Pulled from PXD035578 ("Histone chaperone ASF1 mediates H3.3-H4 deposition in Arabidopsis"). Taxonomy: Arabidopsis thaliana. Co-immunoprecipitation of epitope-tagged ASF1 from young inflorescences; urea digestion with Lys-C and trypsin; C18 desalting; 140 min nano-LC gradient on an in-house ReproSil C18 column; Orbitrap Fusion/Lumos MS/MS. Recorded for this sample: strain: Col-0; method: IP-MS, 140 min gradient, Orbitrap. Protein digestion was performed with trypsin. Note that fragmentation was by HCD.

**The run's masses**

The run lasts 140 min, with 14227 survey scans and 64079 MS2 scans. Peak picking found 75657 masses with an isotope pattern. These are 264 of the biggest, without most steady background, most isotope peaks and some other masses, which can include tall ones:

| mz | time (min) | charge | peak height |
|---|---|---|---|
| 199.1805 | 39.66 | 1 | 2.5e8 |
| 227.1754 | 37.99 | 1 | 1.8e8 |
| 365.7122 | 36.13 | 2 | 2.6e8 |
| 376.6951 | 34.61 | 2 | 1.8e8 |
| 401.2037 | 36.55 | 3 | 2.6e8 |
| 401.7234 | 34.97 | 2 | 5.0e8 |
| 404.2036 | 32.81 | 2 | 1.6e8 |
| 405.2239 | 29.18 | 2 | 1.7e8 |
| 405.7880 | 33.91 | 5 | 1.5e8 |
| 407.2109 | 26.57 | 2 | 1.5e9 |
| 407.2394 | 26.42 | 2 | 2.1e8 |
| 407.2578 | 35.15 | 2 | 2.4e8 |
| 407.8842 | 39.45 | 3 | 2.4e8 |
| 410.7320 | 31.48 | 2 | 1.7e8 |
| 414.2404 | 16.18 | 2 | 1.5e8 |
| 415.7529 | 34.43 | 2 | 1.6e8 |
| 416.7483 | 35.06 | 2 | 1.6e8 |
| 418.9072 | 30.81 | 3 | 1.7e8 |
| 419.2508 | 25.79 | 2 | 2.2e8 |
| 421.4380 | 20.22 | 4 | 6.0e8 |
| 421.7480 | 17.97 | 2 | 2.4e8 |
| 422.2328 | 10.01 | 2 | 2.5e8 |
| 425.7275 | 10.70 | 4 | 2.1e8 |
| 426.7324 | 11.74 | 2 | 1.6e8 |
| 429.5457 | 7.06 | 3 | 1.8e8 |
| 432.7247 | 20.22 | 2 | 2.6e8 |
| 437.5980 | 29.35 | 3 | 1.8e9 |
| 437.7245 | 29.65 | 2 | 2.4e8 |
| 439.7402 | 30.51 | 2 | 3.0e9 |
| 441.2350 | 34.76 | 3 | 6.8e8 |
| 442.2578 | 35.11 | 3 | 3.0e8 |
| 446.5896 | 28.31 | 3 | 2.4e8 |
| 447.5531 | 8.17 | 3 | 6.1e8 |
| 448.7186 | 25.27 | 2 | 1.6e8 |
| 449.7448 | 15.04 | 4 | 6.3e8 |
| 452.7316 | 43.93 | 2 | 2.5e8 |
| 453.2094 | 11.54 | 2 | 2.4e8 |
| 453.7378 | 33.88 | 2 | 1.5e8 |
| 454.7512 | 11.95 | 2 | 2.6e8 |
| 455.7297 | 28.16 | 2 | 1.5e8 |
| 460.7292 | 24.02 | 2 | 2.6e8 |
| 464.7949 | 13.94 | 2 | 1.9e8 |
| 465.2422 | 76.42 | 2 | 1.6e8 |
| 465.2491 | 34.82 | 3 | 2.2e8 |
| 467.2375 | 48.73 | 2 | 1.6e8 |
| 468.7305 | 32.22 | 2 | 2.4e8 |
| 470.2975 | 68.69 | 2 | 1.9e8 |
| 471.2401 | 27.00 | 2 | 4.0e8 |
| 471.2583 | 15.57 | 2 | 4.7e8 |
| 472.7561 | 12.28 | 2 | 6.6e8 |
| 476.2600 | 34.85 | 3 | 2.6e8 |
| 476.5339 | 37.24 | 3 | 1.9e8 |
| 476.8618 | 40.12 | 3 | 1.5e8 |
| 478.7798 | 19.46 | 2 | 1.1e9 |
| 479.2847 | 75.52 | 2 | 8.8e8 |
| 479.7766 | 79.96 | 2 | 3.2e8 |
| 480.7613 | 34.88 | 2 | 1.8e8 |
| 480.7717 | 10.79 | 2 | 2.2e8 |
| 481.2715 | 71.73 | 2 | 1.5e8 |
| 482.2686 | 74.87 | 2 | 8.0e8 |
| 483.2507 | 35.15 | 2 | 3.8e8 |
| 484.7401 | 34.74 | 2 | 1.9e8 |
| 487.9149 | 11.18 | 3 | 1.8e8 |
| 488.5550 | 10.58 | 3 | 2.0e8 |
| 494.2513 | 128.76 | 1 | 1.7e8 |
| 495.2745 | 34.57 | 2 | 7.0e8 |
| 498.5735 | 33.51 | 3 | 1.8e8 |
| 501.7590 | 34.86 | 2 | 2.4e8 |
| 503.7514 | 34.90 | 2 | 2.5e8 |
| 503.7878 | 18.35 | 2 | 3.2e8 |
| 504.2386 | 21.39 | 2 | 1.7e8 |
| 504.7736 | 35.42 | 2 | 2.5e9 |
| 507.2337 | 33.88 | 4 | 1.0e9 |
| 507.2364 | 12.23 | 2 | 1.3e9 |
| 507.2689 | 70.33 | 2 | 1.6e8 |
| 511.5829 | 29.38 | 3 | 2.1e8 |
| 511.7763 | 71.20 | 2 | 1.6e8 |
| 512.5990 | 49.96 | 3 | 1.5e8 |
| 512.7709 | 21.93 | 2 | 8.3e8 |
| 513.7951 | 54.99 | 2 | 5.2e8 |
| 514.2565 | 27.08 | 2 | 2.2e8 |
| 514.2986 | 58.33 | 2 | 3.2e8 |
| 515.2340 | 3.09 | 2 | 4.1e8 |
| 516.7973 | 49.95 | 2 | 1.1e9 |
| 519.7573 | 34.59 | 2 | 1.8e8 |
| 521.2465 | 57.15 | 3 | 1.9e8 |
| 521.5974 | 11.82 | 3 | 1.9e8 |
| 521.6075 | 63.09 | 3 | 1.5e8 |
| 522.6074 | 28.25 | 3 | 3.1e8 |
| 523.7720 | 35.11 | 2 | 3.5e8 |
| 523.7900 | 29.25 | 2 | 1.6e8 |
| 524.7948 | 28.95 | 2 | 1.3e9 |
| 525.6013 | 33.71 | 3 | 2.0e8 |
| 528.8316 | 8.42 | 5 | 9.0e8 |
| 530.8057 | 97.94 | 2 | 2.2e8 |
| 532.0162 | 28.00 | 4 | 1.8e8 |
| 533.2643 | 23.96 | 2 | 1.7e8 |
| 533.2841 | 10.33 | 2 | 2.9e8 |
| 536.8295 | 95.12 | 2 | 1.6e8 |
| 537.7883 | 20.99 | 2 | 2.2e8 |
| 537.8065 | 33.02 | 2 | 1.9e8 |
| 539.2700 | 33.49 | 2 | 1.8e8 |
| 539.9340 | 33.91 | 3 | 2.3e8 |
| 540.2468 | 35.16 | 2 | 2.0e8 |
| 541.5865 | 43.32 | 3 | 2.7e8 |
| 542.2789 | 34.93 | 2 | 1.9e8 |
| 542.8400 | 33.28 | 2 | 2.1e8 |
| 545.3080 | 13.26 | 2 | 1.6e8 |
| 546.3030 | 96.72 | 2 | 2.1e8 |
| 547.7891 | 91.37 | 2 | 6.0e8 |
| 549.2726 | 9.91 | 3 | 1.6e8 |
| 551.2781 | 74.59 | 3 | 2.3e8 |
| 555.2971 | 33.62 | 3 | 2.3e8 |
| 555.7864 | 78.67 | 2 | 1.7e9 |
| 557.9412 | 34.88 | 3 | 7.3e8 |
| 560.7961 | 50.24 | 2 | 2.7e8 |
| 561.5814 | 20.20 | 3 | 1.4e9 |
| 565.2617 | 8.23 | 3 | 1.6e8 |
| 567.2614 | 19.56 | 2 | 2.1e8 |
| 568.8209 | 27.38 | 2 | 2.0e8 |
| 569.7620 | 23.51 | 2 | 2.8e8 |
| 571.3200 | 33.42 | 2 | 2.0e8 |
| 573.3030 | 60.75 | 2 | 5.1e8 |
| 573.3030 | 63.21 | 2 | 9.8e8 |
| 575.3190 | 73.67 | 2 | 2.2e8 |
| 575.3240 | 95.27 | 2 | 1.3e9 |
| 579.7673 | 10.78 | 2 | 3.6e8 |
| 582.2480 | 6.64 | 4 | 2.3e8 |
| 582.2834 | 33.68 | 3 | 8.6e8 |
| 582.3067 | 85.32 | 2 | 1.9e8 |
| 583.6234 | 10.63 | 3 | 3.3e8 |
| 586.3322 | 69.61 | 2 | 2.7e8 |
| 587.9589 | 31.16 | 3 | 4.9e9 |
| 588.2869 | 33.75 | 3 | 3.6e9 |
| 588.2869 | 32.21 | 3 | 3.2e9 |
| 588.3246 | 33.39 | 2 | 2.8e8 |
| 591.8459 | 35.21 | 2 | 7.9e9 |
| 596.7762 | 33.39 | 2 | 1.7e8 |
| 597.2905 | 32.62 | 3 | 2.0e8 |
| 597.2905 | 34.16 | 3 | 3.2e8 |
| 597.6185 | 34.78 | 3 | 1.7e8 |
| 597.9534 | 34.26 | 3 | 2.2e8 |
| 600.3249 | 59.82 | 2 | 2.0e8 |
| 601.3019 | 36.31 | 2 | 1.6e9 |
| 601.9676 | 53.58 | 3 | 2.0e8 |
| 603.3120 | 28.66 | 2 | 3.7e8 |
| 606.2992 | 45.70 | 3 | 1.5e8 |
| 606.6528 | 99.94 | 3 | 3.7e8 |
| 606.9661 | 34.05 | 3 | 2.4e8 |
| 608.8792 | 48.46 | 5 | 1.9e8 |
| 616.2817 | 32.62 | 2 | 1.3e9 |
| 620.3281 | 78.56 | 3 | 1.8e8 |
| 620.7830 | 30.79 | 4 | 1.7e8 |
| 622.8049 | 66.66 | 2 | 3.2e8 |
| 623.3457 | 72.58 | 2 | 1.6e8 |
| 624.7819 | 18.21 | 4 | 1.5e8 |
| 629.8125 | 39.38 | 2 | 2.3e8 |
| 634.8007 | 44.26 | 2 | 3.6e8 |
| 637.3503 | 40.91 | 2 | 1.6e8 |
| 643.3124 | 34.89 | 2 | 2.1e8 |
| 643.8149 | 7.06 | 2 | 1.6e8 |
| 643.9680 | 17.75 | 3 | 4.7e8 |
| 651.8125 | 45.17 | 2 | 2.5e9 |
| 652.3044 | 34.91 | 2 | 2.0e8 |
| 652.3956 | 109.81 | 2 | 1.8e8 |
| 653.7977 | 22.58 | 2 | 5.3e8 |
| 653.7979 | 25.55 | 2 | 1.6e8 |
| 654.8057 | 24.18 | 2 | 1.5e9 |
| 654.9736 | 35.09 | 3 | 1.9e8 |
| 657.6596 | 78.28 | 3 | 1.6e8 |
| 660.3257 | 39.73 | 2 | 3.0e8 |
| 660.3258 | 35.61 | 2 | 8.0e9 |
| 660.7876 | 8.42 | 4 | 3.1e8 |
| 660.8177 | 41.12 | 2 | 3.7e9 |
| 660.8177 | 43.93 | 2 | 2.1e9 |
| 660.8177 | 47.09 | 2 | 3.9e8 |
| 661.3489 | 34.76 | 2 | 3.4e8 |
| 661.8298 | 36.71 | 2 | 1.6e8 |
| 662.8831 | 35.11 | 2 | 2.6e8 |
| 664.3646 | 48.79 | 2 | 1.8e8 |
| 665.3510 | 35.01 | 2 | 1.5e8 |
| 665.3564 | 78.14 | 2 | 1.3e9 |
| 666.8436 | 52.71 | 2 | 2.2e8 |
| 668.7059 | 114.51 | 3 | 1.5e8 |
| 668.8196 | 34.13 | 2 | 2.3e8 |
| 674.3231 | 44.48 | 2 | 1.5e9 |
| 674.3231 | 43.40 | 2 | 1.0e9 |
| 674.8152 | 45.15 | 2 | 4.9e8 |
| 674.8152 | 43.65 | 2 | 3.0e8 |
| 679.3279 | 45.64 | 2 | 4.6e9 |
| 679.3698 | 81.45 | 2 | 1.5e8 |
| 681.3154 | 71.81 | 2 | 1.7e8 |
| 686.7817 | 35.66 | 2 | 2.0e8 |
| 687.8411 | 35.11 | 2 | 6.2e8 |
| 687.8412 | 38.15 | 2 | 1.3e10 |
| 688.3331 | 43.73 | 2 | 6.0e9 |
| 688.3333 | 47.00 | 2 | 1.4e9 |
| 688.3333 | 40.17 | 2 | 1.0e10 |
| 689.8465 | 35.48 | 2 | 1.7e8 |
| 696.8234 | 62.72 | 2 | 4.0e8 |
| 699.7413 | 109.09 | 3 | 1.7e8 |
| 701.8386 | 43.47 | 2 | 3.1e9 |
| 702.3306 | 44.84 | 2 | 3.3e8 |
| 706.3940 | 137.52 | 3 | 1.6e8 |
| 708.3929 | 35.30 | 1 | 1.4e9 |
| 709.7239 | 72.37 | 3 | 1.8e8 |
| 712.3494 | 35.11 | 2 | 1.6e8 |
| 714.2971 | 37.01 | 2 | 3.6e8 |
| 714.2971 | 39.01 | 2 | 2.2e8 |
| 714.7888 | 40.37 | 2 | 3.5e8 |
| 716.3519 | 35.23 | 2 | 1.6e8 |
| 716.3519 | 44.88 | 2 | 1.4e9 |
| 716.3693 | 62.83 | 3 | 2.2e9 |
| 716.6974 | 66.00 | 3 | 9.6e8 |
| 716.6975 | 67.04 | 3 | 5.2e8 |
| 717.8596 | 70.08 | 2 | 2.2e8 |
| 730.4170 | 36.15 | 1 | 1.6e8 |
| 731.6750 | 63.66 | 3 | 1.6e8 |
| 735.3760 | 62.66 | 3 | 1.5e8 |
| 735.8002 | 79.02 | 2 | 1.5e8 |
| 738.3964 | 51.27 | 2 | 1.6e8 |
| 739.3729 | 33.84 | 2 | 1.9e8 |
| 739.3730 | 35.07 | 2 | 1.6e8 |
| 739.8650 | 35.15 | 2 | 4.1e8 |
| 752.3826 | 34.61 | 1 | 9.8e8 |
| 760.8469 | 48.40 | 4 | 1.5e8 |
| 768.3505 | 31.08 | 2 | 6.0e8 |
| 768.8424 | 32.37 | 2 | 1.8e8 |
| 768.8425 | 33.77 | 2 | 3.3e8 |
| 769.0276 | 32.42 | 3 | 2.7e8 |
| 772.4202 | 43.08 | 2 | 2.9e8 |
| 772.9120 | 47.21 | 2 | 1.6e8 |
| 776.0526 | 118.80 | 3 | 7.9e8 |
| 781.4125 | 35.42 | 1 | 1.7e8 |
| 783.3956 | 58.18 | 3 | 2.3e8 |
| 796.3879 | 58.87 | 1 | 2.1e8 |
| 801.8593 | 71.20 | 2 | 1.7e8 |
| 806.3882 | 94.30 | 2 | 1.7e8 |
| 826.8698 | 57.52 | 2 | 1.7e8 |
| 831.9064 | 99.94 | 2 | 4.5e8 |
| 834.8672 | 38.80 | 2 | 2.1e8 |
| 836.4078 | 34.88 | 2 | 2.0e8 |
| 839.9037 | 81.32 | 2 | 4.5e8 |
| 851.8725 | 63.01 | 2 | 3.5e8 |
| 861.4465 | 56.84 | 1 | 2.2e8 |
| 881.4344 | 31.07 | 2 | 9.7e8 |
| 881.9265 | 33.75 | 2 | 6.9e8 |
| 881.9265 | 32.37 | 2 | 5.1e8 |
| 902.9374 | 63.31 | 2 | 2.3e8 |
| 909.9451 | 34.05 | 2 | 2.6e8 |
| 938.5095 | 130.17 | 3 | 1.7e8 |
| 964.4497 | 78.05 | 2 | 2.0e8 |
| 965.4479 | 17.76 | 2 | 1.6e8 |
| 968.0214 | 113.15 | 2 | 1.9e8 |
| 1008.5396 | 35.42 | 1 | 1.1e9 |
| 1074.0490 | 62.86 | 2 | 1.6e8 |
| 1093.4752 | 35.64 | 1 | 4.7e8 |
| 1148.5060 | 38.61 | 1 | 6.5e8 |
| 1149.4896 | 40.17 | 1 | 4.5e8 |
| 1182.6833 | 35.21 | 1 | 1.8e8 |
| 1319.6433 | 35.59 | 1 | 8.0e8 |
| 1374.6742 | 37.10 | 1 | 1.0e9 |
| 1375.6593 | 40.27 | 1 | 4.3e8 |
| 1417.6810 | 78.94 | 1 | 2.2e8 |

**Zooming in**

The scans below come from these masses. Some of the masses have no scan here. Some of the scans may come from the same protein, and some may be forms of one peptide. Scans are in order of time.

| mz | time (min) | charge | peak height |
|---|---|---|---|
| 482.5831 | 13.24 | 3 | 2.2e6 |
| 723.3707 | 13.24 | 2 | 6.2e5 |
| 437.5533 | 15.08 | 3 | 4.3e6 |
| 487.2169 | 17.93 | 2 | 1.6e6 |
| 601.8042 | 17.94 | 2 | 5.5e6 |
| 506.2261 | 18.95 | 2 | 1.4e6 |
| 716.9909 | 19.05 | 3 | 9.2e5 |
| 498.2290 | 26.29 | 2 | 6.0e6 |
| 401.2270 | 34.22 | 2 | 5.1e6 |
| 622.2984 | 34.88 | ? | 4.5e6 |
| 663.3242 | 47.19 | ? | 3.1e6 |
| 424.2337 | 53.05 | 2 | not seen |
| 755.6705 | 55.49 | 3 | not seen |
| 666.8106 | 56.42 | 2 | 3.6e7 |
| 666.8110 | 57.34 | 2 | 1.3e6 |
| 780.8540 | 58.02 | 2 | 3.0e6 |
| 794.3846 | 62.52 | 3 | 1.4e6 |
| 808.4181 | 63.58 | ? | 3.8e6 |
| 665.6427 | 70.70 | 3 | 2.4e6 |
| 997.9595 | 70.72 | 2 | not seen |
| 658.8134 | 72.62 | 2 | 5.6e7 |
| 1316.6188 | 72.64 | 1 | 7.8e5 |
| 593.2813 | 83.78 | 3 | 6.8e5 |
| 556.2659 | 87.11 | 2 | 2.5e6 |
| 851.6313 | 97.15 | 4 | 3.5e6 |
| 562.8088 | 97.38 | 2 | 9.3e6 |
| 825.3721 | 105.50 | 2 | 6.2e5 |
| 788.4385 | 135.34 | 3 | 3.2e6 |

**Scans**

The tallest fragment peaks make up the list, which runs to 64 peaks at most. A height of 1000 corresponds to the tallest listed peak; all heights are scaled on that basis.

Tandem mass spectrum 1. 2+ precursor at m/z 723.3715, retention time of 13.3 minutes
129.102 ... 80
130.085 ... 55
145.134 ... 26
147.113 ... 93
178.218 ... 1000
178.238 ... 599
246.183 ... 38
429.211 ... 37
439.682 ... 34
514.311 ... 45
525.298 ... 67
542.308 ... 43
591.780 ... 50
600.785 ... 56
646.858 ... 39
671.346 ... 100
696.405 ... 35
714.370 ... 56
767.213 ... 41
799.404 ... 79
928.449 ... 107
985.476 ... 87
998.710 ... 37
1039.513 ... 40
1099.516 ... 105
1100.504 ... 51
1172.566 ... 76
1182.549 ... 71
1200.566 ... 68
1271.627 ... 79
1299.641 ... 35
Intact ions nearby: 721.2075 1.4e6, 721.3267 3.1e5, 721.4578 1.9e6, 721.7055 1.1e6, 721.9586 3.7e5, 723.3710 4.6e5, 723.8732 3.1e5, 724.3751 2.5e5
Sequence: SRANIEQEGNTVK
Probability correct: 99%
From: Lipoxygenase 2, chloroplastic (LOX2, P38418)
Fragment annotation: 129.102 y1-H2O | 130.085 y1-NH3 | 147.113 y1 | 246.183 y2 | 514.311 a5 | 542.308 b5 | 591.780 b11-H2O++ | 600.785 b11++ | 671.346 b6 | 714.370 precursor-H2O++ | 799.404 b7 | 928.449 b8 | 985.476 b9 | 1099.516 b10 | 1172.566 a11 | 1182.549 b11-H2O | 1200.566 b11 | 1299.641 b12

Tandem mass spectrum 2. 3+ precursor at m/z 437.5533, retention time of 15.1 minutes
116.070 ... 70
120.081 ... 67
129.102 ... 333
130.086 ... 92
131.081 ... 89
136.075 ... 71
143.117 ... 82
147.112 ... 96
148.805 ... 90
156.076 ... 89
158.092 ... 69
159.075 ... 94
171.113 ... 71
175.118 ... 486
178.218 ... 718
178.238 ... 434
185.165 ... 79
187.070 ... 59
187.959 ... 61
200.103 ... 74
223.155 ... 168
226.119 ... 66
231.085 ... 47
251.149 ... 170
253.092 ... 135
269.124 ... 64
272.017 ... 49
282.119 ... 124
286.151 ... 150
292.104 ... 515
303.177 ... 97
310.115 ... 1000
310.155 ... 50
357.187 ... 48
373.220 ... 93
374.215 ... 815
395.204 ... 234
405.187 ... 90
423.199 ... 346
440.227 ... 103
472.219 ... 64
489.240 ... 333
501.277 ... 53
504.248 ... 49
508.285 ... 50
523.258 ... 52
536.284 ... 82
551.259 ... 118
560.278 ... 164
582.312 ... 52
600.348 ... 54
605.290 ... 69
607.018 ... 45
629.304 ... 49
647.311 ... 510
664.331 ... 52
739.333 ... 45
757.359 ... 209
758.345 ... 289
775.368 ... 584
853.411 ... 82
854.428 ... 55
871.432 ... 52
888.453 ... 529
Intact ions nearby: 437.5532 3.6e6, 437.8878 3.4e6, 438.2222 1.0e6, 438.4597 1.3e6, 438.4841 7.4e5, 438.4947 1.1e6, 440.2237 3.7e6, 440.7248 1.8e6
Sequence: IGDHLQSADAQR
Probability correct: 99%
From: Exocyst complex component SEC10a (SEC10a, X5JA13) (or a close relative)
Fragment annotation: 131.081 internal SA-CO | 143.117 a2 | 158.092 y1-NH3 | 159.075 internal SA | 171.113 b2 | 175.118 y1 | 187.070 internal AD | 200.103 internal AQ | 223.155 internal HL-CO | 251.149 internal HL | 253.092 internal DH | 286.151 y2-NH3 | 303.177 y2 | 310.115 internal GDH | 357.187 y3-NH3 | 374.215 y3 | 395.204 a4 | 405.187 b4-H2O | 423.199 b4 | 472.219 y4-NH3 | 489.240 y4 | 504.248 y9-H2O++ | 508.285 a5 | 536.284 b5 | 560.278 y5 | 629.304 y6-H2O | 647.311 y6 | 757.359 y7-H2O | 758.345 y7-NH3 | 775.368 y7 | 871.432 y8-NH3 | 888.453 y8

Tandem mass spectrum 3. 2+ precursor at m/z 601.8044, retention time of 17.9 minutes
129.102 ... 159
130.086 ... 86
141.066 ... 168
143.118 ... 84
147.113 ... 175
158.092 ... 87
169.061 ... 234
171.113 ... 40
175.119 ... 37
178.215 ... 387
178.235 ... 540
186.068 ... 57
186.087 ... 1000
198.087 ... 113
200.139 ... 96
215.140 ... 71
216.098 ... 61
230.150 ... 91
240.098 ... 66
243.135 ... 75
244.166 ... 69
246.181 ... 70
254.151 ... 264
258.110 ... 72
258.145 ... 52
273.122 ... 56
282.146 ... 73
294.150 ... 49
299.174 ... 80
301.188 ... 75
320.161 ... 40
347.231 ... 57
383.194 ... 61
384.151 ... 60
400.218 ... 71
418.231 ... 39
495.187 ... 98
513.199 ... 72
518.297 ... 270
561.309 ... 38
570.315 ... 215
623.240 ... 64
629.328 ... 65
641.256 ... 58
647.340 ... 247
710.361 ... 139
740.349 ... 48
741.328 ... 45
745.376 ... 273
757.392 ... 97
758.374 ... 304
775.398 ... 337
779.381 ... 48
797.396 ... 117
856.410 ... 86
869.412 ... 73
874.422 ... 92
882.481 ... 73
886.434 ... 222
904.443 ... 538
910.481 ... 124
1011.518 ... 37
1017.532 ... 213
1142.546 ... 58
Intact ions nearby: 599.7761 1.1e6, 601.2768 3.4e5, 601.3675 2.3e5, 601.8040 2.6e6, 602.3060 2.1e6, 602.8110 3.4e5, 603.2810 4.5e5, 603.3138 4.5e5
Compared with scan 1, the neutral mass is about 243.13 Da lighter. Recurring here: that scan's y1 and y2. Shifted by that mass: scan 1's b5 to 299.174 (b3 here).
Sequence: ANIEQEGNTVK
Probability correct: 99%
From: Lipoxygenase 2, chloroplastic (LOX2, P38418)
Fragment annotation: 129.102 y1-H2O | 130.086 y1-NH3 | 147.113 y1 | 158.092 a2 | 169.061 b2-NH3 | 186.087 b2 | 198.087 internal NT-H2O | 215.140 internal IE-CO | 216.098 internal NT | 240.098 internal EQ-H2O | 243.135 internal IE | 246.181 y2 | 258.110 internal EQ | 273.122 internal GNT | 282.146 b3-NH3 | 299.174 b3 | 347.231 y3 | 518.297 y5 | 629.328 y6-H2O | 647.340 y6 | 757.392 y7-H2O | 758.374 y7-NH3 | 775.398 y7 | 886.434 y8-H2O | 904.443 y8 | 1017.532 y9

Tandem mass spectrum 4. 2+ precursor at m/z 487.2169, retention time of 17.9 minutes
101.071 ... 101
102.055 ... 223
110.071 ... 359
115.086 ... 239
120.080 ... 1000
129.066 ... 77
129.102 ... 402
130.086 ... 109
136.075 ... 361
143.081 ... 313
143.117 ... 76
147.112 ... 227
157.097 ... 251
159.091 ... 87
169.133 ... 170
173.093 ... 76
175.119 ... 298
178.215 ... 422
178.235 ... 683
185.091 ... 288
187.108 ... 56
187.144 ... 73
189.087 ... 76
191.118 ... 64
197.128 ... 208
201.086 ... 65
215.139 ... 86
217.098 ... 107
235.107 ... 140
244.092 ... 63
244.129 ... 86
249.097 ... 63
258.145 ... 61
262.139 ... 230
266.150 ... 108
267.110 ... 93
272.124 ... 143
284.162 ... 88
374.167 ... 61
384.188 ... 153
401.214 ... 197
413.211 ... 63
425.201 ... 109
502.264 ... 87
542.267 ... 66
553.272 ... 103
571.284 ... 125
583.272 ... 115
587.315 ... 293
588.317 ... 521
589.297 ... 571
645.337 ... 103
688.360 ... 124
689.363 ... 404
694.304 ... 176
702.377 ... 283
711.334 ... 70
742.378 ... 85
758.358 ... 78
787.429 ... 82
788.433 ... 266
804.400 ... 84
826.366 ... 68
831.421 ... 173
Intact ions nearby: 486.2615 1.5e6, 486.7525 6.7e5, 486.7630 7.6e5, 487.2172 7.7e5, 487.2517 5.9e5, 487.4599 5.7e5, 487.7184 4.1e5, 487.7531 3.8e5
Sequence: FDQGTYDK
Probability correct: 90%
From: Small ribosomal subunit protein eS25y (RPS25B, Q9SIK2)
Fragment annotation: 101.071 imm. Q | 120.080 imm. F | 129.102 y1-H2O | 130.086 y1-NH3 | 136.075 imm. Y | 147.112 y1 | 235.107 a2 | 244.129 y2-H2O | 262.139 y2 | 425.201 y3 | 583.272 y5 | 694.304 y6-NH3 | 711.334 y6 | 826.366 y7

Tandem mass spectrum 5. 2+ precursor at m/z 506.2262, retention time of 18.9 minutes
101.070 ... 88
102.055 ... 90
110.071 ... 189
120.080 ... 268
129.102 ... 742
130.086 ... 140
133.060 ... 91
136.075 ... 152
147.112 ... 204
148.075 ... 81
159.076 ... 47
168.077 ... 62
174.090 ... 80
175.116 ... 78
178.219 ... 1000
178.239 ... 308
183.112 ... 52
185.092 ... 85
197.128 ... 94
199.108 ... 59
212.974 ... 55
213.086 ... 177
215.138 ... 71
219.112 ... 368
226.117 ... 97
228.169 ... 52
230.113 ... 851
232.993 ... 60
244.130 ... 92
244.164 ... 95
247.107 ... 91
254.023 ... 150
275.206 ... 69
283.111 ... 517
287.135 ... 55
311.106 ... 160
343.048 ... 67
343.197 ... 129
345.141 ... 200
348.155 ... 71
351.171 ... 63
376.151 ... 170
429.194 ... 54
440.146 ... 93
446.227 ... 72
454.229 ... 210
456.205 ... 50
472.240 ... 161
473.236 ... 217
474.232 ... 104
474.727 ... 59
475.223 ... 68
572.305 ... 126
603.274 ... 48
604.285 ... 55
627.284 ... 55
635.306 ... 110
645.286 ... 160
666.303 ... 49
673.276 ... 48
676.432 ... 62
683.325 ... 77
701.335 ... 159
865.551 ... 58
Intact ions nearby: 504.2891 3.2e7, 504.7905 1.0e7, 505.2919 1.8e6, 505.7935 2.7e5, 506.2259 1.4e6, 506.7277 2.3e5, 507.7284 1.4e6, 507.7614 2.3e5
Sequence: M[Oxidation]YEVKDPN
Probability correct: 99%
From: Small ribosomal subunit protein eS24y (RPS24B, Q8LC83) (or a close relative)
Fragment annotation: 102.055 imm. E | 133.060 y1 | 136.075 imm. Y | 213.086 y2-NH3 | 230.113 y2 | 247.107 b2-CH4SO | 283.111 a2 | 311.106 b2 | 343.197 internal VKD | 345.141 y3 | 351.171 y6++ | 376.151 b3-CH4SO | 440.146 b3 | 456.205 y4-NH3 | 472.240 internal EVKD | 473.236 y4 | 572.305 y5 | 683.325 y6-H2O | 701.335 y6

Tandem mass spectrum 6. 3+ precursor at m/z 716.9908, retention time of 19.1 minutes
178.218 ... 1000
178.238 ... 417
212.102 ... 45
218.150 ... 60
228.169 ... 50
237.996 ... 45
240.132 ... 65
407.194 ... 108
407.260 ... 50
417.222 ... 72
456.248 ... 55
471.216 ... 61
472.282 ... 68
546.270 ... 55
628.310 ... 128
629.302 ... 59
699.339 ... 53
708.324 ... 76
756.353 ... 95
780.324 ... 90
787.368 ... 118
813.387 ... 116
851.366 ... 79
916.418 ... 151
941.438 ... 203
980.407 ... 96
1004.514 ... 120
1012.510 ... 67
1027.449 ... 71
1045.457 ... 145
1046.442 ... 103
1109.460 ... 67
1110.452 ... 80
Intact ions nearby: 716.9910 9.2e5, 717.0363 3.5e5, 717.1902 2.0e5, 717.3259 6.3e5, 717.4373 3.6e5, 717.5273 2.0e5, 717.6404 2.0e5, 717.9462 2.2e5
Sequence: LRDQDQGQVEEASM[Oxidation]ENQR
Probability correct: 99%
From: Trihelix transcription factor GTL2 (At5g28300, Q8H181)
Fragment annotation: 407.194 b7++ | 417.222 y3 | 546.270 y4 | 628.310 b5 | 629.302 y5-CH4SO | 756.353 b6 | 780.324 y6 | 787.368 y7-CH4SO | 813.387 b7 | 851.366 y7 | 941.438 b8 | 980.407 y8 | 1045.457 y9-CH4SO | 1109.460 y9

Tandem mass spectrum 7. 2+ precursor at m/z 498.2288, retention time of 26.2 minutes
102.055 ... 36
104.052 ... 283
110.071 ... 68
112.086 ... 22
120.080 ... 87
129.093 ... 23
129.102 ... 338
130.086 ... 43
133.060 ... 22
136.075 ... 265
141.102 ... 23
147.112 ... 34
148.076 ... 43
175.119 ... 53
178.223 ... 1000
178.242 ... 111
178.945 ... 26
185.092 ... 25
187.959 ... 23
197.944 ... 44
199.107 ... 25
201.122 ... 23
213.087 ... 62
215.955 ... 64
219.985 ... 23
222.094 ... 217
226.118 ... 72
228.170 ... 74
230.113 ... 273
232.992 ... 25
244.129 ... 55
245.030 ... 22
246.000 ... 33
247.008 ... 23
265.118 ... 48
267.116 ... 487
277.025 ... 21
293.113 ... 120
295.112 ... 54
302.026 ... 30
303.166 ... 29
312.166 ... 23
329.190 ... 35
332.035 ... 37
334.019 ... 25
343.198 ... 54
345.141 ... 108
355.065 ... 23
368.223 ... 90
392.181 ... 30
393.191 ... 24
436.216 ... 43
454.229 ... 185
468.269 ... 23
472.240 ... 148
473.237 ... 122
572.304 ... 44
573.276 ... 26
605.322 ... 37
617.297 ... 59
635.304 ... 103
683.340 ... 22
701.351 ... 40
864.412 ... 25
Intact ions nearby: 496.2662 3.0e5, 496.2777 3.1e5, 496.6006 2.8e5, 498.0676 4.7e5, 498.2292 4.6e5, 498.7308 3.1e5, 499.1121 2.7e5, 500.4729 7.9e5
Relative to scan 5, the neutral mass is about 15.99 Da lighter. The peaks in common include scan 5's y1, y2, y3, y4, y5 and y6. Shifted by that mass: that scan's b2 to 295.112.
Sequence: MYEVKDPN
Probability correct: 99%
From: Small ribosomal subunit protein eS24y (RPS24B, Q8LC83) (or a close relative)
Fragment annotation: 102.055 imm. E | 104.052 imm. M | 133.060 y1 | 136.075 imm. Y | 213.087 y2-NH3 | 230.113 y2 | 267.116 a2 | 295.112 b2 | 343.198 internal VKD | 345.141 y3 | 392.181 internal YEV | 472.240 internal EVKD | 473.237 y4 | 572.304 y5 | 683.340 y6-H2O | 701.351 y6 | 864.412 y7

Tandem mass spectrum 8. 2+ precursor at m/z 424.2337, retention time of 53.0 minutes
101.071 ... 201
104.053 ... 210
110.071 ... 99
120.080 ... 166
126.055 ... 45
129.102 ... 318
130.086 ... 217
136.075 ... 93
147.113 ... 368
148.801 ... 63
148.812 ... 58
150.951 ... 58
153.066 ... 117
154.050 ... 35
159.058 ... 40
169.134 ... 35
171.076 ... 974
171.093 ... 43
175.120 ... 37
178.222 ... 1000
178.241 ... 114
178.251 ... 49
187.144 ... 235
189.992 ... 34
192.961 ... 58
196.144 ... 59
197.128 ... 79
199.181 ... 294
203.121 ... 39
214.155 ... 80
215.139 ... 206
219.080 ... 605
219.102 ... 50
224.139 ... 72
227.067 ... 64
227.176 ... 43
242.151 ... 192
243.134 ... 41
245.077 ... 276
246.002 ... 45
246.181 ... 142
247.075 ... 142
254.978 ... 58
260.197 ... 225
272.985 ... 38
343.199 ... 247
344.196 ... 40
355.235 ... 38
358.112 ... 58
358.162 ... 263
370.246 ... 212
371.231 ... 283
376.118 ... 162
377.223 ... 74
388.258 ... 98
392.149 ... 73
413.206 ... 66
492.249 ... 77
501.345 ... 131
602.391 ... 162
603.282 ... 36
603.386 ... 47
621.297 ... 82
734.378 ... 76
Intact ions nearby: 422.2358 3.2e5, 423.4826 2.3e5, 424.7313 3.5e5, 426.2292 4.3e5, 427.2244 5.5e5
Sequence: LLEDMVK
Probability correct: 95%
From: Trihelix transcription factor GTL2 (At5g28300, Q8H181) (or a close relative)
Fragment annotation: 104.053 imm. M | 129.102 y1-H2O | 130.086 y1-NH3 | 147.113 y1 | 199.181 a2 | 227.176 b2 | 246.181 y2 | 377.223 y3 | 492.249 y4 | 603.282 y5-H2O | 621.297 y5 | 734.378 y6

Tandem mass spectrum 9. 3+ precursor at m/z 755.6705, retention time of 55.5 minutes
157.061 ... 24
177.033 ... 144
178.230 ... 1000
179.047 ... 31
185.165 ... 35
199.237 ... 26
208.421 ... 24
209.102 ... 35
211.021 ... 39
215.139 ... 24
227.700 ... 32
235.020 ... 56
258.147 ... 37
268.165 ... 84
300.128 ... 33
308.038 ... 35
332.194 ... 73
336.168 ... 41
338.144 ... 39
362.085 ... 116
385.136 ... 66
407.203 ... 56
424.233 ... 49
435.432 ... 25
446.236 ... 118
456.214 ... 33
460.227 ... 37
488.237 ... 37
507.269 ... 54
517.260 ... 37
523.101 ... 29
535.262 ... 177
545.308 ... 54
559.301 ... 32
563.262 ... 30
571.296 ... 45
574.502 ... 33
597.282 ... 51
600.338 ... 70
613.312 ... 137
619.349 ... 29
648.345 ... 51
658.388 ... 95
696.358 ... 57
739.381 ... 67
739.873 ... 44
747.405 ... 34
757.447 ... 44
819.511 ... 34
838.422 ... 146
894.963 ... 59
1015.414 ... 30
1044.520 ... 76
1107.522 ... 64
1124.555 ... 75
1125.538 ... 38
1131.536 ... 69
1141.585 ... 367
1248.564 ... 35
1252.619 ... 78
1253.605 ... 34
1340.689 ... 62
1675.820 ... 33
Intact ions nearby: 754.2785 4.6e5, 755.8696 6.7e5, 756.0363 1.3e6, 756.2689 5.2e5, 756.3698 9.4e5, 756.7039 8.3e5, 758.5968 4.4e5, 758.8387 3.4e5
Sequence: unidentified

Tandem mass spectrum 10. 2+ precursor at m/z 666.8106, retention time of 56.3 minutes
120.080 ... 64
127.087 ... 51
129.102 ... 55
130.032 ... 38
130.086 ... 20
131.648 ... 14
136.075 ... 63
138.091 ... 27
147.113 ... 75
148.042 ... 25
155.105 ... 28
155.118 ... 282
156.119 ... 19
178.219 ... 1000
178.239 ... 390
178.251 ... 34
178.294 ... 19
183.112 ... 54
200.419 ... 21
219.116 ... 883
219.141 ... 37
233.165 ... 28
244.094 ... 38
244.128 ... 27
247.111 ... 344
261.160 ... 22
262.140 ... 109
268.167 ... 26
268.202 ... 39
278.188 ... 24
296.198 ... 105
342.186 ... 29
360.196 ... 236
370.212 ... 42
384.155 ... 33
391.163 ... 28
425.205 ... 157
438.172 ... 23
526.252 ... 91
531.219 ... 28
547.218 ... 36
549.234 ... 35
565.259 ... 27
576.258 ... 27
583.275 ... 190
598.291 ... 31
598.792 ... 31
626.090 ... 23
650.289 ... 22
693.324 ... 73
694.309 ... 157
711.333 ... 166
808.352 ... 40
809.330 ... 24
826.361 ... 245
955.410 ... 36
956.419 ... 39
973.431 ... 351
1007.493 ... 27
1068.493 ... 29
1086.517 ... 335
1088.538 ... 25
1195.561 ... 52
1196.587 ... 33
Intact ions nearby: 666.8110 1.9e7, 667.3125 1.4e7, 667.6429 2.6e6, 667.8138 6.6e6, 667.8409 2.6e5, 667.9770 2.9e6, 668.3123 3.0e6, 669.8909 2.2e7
Against scan 4, this peptide measures about 359.19 Da heavier. Recurring here: scan 4's y1, y2, y3, y5, y6 and y7.
Sequence: M[Oxidation]VLFDQGTYDK
Probability correct: 99%
From: Small ribosomal subunit protein eS25y (RPS25B, Q9SIK2)
Fragment annotation: 120.080 imm. F | 129.102 y1-H2O | 130.086 y1-NH3 | 136.075 imm. Y | 147.113 y1 | 183.112 b2-CH4SO | 219.116 a2 | 233.165 internal LF-CO | 244.094 internal DQ | 244.128 y2-H2O | 247.111 b2 | 261.160 internal LF | 262.140 y2 | 296.198 b3-CH4SO | 342.186 b3-H2O | 360.196 b3 | 391.163 internal FDQ | 425.205 y3 | 526.252 y4 | 565.259 y5-H2O | 583.275 y5 | 693.324 y6-H2O | 694.309 y6-NH3 | 711.333 y6 | 808.352 y7-H2O | 809.330 y7-NH3 | 826.361 y7 | 955.410 y8-H2O | 956.419 y8-H2O iso1 | 973.431 y8 | 1007.493 b9-CH4SO | 1086.517 y9

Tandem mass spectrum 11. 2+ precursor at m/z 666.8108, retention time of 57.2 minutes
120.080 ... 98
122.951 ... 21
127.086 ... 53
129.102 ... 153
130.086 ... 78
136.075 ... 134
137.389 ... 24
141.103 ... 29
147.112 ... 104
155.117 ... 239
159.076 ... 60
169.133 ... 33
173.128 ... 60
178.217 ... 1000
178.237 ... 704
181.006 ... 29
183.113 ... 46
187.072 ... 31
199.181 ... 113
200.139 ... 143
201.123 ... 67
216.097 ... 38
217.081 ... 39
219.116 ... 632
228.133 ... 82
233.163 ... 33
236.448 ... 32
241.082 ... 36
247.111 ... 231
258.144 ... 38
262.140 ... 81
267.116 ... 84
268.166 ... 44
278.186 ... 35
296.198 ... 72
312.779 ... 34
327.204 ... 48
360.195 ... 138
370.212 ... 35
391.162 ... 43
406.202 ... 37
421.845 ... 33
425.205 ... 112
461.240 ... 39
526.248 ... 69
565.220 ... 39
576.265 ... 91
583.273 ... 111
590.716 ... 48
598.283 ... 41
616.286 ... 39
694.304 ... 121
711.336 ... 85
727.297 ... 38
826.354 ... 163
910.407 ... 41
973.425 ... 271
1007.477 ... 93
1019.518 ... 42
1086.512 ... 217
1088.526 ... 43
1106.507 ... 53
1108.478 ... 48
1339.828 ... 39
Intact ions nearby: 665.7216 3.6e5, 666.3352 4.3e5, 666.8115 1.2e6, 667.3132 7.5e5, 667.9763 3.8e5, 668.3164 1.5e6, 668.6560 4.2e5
The same precursor as scan 10. The peaks in common include scan 10's y2, y3, y4, y5, y6, y7, y8 and y9.
Sequence: M[Oxidation]VLFDQGTYDK
Probability correct: 99%
From: Small ribosomal subunit protein eS25y (RPS25B, Q9SIK2)
Fragment annotation: 120.080 imm. F | 129.102 y1-H2O | 130.086 y1-NH3 | 136.075 imm. Y | 147.112 y1 | 183.113 b2-CH4SO | 219.116 a2 | 247.111 b2 | 262.140 y2 | 296.198 b3-CH4SO | 360.195 b3 | 391.162 internal FDQ | 425.205 y3 | 526.248 y4 | 583.273 y5 | 694.304 y6-NH3 | 711.336 y6 | 826.354 y7 | 973.425 y8 | 1007.477 b9-CH4SO | 1086.512 y9

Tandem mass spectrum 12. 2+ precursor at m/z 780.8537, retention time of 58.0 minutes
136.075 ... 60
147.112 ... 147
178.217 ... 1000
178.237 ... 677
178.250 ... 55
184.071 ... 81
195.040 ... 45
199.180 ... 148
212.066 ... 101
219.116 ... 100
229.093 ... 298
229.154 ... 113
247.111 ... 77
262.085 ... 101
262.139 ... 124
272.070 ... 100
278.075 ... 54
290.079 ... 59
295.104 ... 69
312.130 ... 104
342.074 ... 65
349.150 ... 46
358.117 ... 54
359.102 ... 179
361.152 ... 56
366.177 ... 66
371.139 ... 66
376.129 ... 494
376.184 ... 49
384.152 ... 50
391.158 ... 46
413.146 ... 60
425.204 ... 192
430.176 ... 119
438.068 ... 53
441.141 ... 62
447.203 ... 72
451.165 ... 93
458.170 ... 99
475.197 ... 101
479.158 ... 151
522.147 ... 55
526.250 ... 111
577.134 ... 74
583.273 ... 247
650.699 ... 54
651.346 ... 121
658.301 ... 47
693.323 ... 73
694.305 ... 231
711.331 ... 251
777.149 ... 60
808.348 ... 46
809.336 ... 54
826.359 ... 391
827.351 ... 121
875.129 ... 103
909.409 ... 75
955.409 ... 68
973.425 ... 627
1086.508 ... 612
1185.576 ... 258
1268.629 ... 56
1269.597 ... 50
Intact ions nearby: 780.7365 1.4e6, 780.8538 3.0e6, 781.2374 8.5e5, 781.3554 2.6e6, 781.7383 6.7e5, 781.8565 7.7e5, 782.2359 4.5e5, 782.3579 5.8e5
Against scan 11, this peptide measures about 228.09 Da heavier. Recurring here: scan 11's y2, y3, y4, y5, y6, y7, y8 and y9. Shifted by that mass: that scan's b2 to 475.197 (b4 here).
Sequence: NNM[Oxidation]VLFDQGTYDK
Probability correct: 99%
From: Small ribosomal subunit protein eS25y (RPS25B, Q9SIK2)
Fragment annotation: 136.075 imm. Y | 147.112 y1 | 212.066 b2-NH3 | 219.116 internal M[Oxidation]V-CO | 229.093 b2 | 247.111 internal M[Oxidation]V | 262.085 internal NM[Oxidation] | 262.139 y2 | 312.130 b3-CH4SO | 358.117 b3-H2O | 359.102 b3-NH3 | 361.152 internal NM[Oxidation]V | 376.129 b3 | 376.184 internal LFD | 391.158 internal FDQ | 425.204 y3 | 447.203 a4 | 458.170 b4-NH3 | 475.197 b4 | 526.250 y4 | 583.273 y5 | 658.301 y11-NH3++ | 693.323 y6-H2O | 694.305 y6-NH3 | 711.331 y6 | 808.348 y7-H2O | 809.336 y7-NH3 | 826.359 y7 | 955.409 y8-H2O | 973.425 y8 | 1086.508 y9 | 1185.576 y10

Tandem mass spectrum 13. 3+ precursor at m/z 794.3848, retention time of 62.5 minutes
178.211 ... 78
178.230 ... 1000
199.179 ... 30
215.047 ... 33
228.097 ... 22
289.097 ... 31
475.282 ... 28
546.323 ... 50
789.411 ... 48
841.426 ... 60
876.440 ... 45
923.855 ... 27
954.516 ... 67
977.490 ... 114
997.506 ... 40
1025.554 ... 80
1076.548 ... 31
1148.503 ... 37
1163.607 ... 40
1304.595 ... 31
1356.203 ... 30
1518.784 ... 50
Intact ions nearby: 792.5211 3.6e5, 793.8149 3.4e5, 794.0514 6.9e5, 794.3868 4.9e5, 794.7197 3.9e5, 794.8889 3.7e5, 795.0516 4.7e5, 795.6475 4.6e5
Sequence: unknown

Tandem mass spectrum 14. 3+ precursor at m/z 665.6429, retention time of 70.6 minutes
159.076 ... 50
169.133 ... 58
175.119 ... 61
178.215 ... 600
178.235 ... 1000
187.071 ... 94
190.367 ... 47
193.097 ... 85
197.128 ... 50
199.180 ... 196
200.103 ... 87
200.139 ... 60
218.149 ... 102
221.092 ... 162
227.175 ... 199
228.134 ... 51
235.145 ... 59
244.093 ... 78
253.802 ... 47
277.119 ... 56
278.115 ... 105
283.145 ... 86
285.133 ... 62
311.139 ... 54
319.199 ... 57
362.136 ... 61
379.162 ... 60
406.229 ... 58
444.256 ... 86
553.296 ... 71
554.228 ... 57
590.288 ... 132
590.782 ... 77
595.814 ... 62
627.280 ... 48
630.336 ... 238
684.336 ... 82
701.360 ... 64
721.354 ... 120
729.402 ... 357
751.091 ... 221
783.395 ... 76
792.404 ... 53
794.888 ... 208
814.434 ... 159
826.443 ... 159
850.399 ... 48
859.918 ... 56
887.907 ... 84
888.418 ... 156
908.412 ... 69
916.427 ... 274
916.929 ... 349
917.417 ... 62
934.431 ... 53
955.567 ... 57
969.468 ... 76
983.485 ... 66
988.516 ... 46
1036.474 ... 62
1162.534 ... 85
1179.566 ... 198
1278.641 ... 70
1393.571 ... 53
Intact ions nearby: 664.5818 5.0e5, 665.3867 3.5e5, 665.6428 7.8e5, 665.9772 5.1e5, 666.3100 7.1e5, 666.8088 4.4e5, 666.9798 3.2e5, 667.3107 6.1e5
Sequence: YGGEFYVPRDEEFSTAK
Probability correct: 99%
From: Lipoxygenase 2, chloroplastic (LOX2, P38418)
Fragment annotation: 193.097 a2 | 200.139 y2-H2O | 218.149 y2 | 221.092 b2 | 244.093 internal GGE | 278.115 b3 | 319.199 y3 | 406.229 y4 | 553.296 y5 | 554.228 b5 | 590.288 y10++ | 721.354 y12++ | 794.888 y13++ | 850.399 y14-H2O++ | 887.907 y15++ | 908.412 y8-H2O | 916.427 y16++ | 916.929 y16++ iso1 | 1162.534 y10-NH3 | 1179.566 y10 | 1278.641 y11

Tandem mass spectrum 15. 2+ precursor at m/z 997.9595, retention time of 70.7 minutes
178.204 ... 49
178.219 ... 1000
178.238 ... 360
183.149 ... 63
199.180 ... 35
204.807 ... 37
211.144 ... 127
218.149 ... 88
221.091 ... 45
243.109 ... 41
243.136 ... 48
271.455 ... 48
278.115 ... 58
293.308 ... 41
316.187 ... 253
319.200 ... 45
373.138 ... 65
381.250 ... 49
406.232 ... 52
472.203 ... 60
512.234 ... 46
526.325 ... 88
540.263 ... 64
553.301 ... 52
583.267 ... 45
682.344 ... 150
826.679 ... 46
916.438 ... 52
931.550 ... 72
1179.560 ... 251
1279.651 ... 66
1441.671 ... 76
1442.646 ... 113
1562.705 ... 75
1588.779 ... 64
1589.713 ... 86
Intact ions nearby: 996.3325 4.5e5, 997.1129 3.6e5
The same neutral mass as scan 14, in a different charge state and at about the same time. Recurring here: scan 14's b2, b3, y2, y3, y4, y5, y10 and y16++.
Sequence: YGGEFYVPRDEEFSTAK
Probability correct: 99%
From: Lipoxygenase 2, chloroplastic (LOX2, P38418)
Fragment annotation: 218.149 y2 | 221.091 b2 | 278.115 b3 | 319.200 y3 | 406.232 y4 | 553.301 y5 | 682.344 y6 | 916.438 y16++ | 1179.560 y10 | 1441.671 y12 | 1442.646 b12 | 1588.779 y13 | 1589.713 b13

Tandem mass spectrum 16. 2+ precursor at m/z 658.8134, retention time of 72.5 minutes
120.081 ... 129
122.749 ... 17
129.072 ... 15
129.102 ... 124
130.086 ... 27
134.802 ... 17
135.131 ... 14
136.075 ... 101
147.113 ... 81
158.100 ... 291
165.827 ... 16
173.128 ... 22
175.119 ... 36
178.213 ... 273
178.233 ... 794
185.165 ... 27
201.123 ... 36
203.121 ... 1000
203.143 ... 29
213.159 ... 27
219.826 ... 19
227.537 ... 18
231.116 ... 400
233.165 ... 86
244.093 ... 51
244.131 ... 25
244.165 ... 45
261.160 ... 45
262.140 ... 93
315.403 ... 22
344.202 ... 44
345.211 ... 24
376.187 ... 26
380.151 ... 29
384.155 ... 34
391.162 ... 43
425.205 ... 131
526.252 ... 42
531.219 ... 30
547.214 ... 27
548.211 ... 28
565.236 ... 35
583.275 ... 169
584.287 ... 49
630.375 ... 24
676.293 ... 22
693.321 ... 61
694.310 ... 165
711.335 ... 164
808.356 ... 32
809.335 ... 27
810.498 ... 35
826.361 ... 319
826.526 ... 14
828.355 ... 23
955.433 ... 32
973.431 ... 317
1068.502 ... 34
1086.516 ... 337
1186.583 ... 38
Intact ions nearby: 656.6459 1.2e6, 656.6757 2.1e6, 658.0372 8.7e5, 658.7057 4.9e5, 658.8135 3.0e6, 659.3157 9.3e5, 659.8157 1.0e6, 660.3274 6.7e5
Against scan 10, this peptide measures about 15.99 Da lighter. Recurring here: scan 10's y2, y3, y4, y5, y6, y7, y8 and y9. Moved by the same mass: scan 10's b2 to 231.116, b3 to 344.202.
Sequence: MVLFDQGTYDK
Probability correct: 99%
From: Small ribosomal subunit protein eS25y (RPS25B, Q9SIK2)
Fragment annotation: 120.081 imm. F | 129.102 y1-H2O | 130.086 y1-NH3 | 136.075 imm. Y | 147.113 y1 | 185.165 internal VL-CO | 203.121 a2 | 213.159 internal VL | 231.116 b2 | 233.165 internal LF-CO | 244.093 internal DQ | 244.131 y2-H2O | 261.160 internal LF | 262.140 y2 | 344.202 b3 | 376.187 internal LFD | 391.162 internal FDQ | 425.205 y3 | 526.252 y4 | 583.275 y5 | 584.287 y10-H2O++ | 693.321 y6-H2O | 694.310 y6-NH3 | 711.335 y6 | 808.356 y7-H2O | 809.335 y7-NH3 | 826.361 y7 | 973.431 y8 | 1068.502 y9-H2O | 1086.516 y9

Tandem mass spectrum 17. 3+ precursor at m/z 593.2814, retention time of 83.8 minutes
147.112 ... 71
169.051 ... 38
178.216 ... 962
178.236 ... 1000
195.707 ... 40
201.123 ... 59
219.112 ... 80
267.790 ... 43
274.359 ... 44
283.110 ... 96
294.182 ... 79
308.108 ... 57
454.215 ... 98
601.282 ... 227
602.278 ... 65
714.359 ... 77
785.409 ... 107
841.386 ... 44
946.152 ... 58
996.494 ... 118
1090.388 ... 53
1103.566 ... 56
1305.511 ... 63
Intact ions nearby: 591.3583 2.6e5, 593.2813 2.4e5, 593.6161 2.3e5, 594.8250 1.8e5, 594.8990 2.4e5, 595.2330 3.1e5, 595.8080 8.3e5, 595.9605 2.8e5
Sequence: M[Oxidation]YEVKDPNAIFC[Carbamidomethyl]FK
Probability correct: 99%
From: Small ribosomal subunit protein eS24y (RPS24B, Q8LC83)
Fragment annotation: 147.112 y1 | 283.110 a2 | 294.182 y2 | 454.215 y3 | 601.282 y4 | 714.359 y5 | 785.409 y6 | 996.494 y8

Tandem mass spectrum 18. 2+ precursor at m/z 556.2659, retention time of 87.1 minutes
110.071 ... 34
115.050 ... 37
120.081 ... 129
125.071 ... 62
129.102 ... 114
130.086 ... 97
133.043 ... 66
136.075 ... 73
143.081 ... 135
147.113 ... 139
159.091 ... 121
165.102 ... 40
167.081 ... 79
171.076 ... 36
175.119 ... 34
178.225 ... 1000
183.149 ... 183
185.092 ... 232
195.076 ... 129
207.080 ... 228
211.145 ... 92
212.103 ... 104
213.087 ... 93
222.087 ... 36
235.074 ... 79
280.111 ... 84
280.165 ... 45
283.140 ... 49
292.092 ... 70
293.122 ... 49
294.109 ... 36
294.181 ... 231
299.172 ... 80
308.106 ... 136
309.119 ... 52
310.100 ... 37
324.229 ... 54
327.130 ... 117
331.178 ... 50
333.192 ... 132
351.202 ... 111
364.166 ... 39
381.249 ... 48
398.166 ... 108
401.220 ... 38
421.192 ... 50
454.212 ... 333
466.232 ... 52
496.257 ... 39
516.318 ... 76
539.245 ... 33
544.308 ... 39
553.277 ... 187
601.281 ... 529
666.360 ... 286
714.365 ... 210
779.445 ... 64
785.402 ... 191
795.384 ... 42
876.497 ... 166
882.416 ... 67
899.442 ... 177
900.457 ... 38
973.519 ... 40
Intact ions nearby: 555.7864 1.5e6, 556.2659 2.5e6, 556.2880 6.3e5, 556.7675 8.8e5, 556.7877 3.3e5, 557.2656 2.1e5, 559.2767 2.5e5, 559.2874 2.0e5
Relative to scan 17, this peptide measures about 666.31 Da lighter. Shared peaks include scan 17's y1, y2, y3, y4, y5 and y6.
Sequence: DPNAIFC[Carbamidomethyl]FK
Probability correct: 99%
From: Small ribosomal subunit protein eS24y (RPS24B, Q8LC83)
Fragment annotation: 120.081 imm. F | 129.102 y1-H2O | 130.086 y1-NH3 | 133.043 imm. C(cam) | 147.113 y1 | 185.092 a2 | 195.076 b2-H2O | 213.087 b2 | 283.140 internal PNA | 294.181 y2 | 299.172 internal NAI | 309.119 b3-H2O | 310.100 b3-NH3 | 327.130 b3 | 398.166 b4 | 421.192 internal IFC[Carbamidomethyl] | 454.212 y3 | 601.281 y4 | 714.365 y5 | 785.402 y6 | 882.416 y7-NH3 | 899.442 y7
Looks chimeric with: M[Oxidation]SPILGYWK/2 at m/z 555.79, with 235.074 b2 | 333.192 y2 | 496.257 y3 | 553.277 y4 | 666.360 y5 | 779.445 y6 | 876.497 y7

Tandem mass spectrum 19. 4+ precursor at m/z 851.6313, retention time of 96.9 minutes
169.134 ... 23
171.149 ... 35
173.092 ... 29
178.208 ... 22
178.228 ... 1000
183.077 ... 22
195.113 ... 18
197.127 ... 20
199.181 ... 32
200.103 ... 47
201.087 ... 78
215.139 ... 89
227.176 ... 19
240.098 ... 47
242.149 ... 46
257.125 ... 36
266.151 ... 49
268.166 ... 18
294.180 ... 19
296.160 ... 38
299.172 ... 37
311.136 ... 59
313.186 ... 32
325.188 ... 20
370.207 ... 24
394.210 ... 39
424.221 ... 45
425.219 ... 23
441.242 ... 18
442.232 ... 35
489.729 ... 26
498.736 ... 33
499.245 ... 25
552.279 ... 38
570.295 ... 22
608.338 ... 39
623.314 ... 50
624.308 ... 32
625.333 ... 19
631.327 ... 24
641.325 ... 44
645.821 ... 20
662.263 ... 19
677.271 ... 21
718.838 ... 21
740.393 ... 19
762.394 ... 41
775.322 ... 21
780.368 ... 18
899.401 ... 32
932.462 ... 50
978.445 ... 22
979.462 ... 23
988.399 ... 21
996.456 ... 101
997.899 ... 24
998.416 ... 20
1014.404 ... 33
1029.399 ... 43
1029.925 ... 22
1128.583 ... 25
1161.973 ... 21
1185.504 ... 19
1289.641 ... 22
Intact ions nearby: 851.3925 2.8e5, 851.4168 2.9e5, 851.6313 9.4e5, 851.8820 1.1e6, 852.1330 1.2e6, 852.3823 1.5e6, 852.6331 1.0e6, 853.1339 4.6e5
Sequence: unassigned

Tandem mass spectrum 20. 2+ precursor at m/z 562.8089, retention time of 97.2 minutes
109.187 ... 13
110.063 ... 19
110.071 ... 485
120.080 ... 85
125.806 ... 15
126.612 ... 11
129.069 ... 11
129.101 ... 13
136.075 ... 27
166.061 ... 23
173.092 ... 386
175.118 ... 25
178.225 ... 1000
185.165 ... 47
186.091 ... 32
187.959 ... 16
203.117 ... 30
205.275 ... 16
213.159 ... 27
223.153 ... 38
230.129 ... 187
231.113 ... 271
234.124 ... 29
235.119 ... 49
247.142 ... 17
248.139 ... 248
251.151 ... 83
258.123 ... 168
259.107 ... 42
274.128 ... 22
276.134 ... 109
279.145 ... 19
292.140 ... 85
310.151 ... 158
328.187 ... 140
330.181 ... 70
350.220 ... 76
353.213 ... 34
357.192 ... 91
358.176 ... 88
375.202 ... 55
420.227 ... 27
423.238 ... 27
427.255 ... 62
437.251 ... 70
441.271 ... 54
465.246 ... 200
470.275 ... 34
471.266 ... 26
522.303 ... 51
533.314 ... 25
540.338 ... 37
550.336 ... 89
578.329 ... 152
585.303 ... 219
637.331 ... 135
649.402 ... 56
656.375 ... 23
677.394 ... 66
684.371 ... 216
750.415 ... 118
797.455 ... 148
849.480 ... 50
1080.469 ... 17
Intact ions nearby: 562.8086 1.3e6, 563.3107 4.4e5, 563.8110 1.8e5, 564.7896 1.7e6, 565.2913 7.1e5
Sequence: QFVIDVLHPG
Probability correct: 99%
From: Small ribosomal subunit protein eS24y (RPS24B, Q8LC83) (or a close relative)
Fragment annotation: 110.071 imm. H | 120.080 imm. F | 173.092 y2 | 185.165 internal VI-CO | 213.159 internal VI | 223.153 internal LH-CO | 235.119 internal HP | 247.142 internal FV | 248.139 a2 | 251.151 internal LH | 258.123 b2-H2O | 259.107 b2-NH3 | 276.134 b2 | 292.140 y3-H2O | 310.151 y3 | 328.187 internal VID | 350.220 internal VLH | 357.192 b3-H2O | 358.176 b3-NH3 | 375.202 b3 | 423.238 y4 | 427.255 internal VIDV | 441.271 internal IDVL | 465.246 internal DVLH | 470.275 b4-H2O | 522.303 y5 | 585.303 b5-H2O | 637.331 y6 | 684.371 b6-H2O | 750.415 y7 | 797.455 b7-H2O | 849.480 y8

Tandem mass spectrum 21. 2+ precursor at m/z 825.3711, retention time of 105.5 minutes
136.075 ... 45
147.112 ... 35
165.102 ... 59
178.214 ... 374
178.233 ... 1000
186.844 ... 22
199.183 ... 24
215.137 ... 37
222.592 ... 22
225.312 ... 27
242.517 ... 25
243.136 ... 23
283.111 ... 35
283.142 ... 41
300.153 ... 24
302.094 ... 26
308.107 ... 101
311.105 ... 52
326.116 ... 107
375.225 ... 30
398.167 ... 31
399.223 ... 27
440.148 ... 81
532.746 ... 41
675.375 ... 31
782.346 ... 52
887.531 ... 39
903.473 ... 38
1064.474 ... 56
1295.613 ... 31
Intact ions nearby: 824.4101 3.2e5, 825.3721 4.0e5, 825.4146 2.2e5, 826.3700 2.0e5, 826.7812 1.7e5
Sequence: M[Oxidation]YEVKDPNAIFC[Carbamidomethyl]F
Probability correct: 85%
From: Small ribosomal subunit protein eS24y (RPS24B, Q8LC83)
Fragment annotation: 136.075 imm. Y | 283.111 a2 | 308.107 y2-H2O | 311.105 b2 | 326.116 y2 | 440.148 b3 | 532.746 b9++ | 782.346 b6 | 1064.474 b9

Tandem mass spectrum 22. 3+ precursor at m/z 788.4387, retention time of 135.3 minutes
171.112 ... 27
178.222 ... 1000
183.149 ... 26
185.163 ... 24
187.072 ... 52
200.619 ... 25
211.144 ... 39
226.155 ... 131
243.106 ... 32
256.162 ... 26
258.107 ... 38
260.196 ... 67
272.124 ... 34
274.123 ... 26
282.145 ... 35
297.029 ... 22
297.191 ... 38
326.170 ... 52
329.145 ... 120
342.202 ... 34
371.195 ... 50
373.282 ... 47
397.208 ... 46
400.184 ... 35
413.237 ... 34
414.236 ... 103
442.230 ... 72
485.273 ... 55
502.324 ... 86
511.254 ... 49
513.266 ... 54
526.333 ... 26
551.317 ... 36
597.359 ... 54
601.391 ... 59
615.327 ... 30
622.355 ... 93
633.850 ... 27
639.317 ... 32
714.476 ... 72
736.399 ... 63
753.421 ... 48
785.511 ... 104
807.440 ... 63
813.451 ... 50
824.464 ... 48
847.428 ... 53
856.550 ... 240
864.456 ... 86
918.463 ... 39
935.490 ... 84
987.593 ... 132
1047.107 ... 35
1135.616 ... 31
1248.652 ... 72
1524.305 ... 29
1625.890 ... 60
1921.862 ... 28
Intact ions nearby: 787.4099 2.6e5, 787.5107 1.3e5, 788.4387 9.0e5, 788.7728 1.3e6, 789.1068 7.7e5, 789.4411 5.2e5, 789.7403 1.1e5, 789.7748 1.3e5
Sequence: unassigned

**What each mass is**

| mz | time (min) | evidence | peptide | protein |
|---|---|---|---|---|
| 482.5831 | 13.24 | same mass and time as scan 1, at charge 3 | SRANIEQEGNTVK | LOX2 |
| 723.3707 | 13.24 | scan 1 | SRANIEQEGNTVK | LOX2 |
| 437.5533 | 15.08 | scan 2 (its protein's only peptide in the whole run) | IGDHLQSADAQR | SEC10a (or a close relative) (rests on one peptide) |
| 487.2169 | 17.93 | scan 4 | FDQGTYDK | RPS25B |
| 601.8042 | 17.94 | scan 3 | ANIEQEGNTVK | LOX2 |
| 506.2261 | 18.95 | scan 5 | M[Oxidation]YEVKDPN | RPS24B (or a close relative) |
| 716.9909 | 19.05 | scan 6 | LRDQDQGQVEEASM[Oxidation]ENQR | At5g28300 |
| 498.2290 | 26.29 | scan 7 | MYEVKDPN | RPS24B (or a close relative) |
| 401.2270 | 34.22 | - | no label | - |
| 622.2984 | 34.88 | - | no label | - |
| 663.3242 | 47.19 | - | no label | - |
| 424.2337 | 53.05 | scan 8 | LLEDMVK | At5g28300 (or a close relative) |
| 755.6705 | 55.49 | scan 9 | no label | - |
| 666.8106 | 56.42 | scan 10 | M[Oxidation]VLFDQGTYDK | RPS25B |
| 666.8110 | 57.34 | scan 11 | M[Oxidation]VLFDQGTYDK | RPS25B |
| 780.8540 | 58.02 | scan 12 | NNM[Oxidation]VLFDQGTYDK | RPS25B |
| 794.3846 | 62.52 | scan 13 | no label | - |
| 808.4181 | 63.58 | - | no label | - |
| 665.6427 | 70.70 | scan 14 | YGGEFYVPRDEEFSTAK | LOX2 |
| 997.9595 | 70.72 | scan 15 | YGGEFYVPRDEEFSTAK | LOX2 |
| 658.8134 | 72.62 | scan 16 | MVLFDQGTYDK | RPS25B |
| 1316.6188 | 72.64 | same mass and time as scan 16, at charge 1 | MVLFDQGTYDK | RPS25B |
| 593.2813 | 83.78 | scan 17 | M[Oxidation]YEVKDPNAIFC[Carbamidomethyl]FK | RPS24B |
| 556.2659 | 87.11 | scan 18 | DPNAIFC[Carbamidomethyl]FK | RPS24B |
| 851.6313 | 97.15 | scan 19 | no label | - |
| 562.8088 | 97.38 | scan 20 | QFVIDVLHPG | RPS24B (or a close relative) |
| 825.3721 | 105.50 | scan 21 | M[Oxidation]YEVKDPNAIFC[Carbamidomethyl]F | RPS24B |
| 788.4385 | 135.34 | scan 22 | no label | - |

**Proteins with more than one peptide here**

- Scans 1, 3, 14 and 15: 3 peptides of Lipoxygenase 2, chloroplastic (LOX2, P38418). These scans cover residues 55-67 and 291-307 of its 896 residues.
- Scans 4, 10, 11, 12 and 16: 3 peptides of Small ribosomal subunit protein eS25y (RPS25B, Q9SIK2). These scans cover residues 38-50 of its 108 residues.
- Scans 5, 7, 17, 18, 20 and 21: 5 peptides of Small ribosomal subunit protein eS24y (RPS24B, Q8LC83). These scans cover residues 23-32 and 48-61 of its 133 residues. 2 of the peptides could also come from a close relative.
- Scans 6 and 8: 2 peptides of Trihelix transcription factor GTL2 (At5g28300, Q8H181). These scans cover residues 237-254 and 321-327 of its 619 residues. 1 of the peptides could also come from a close relative.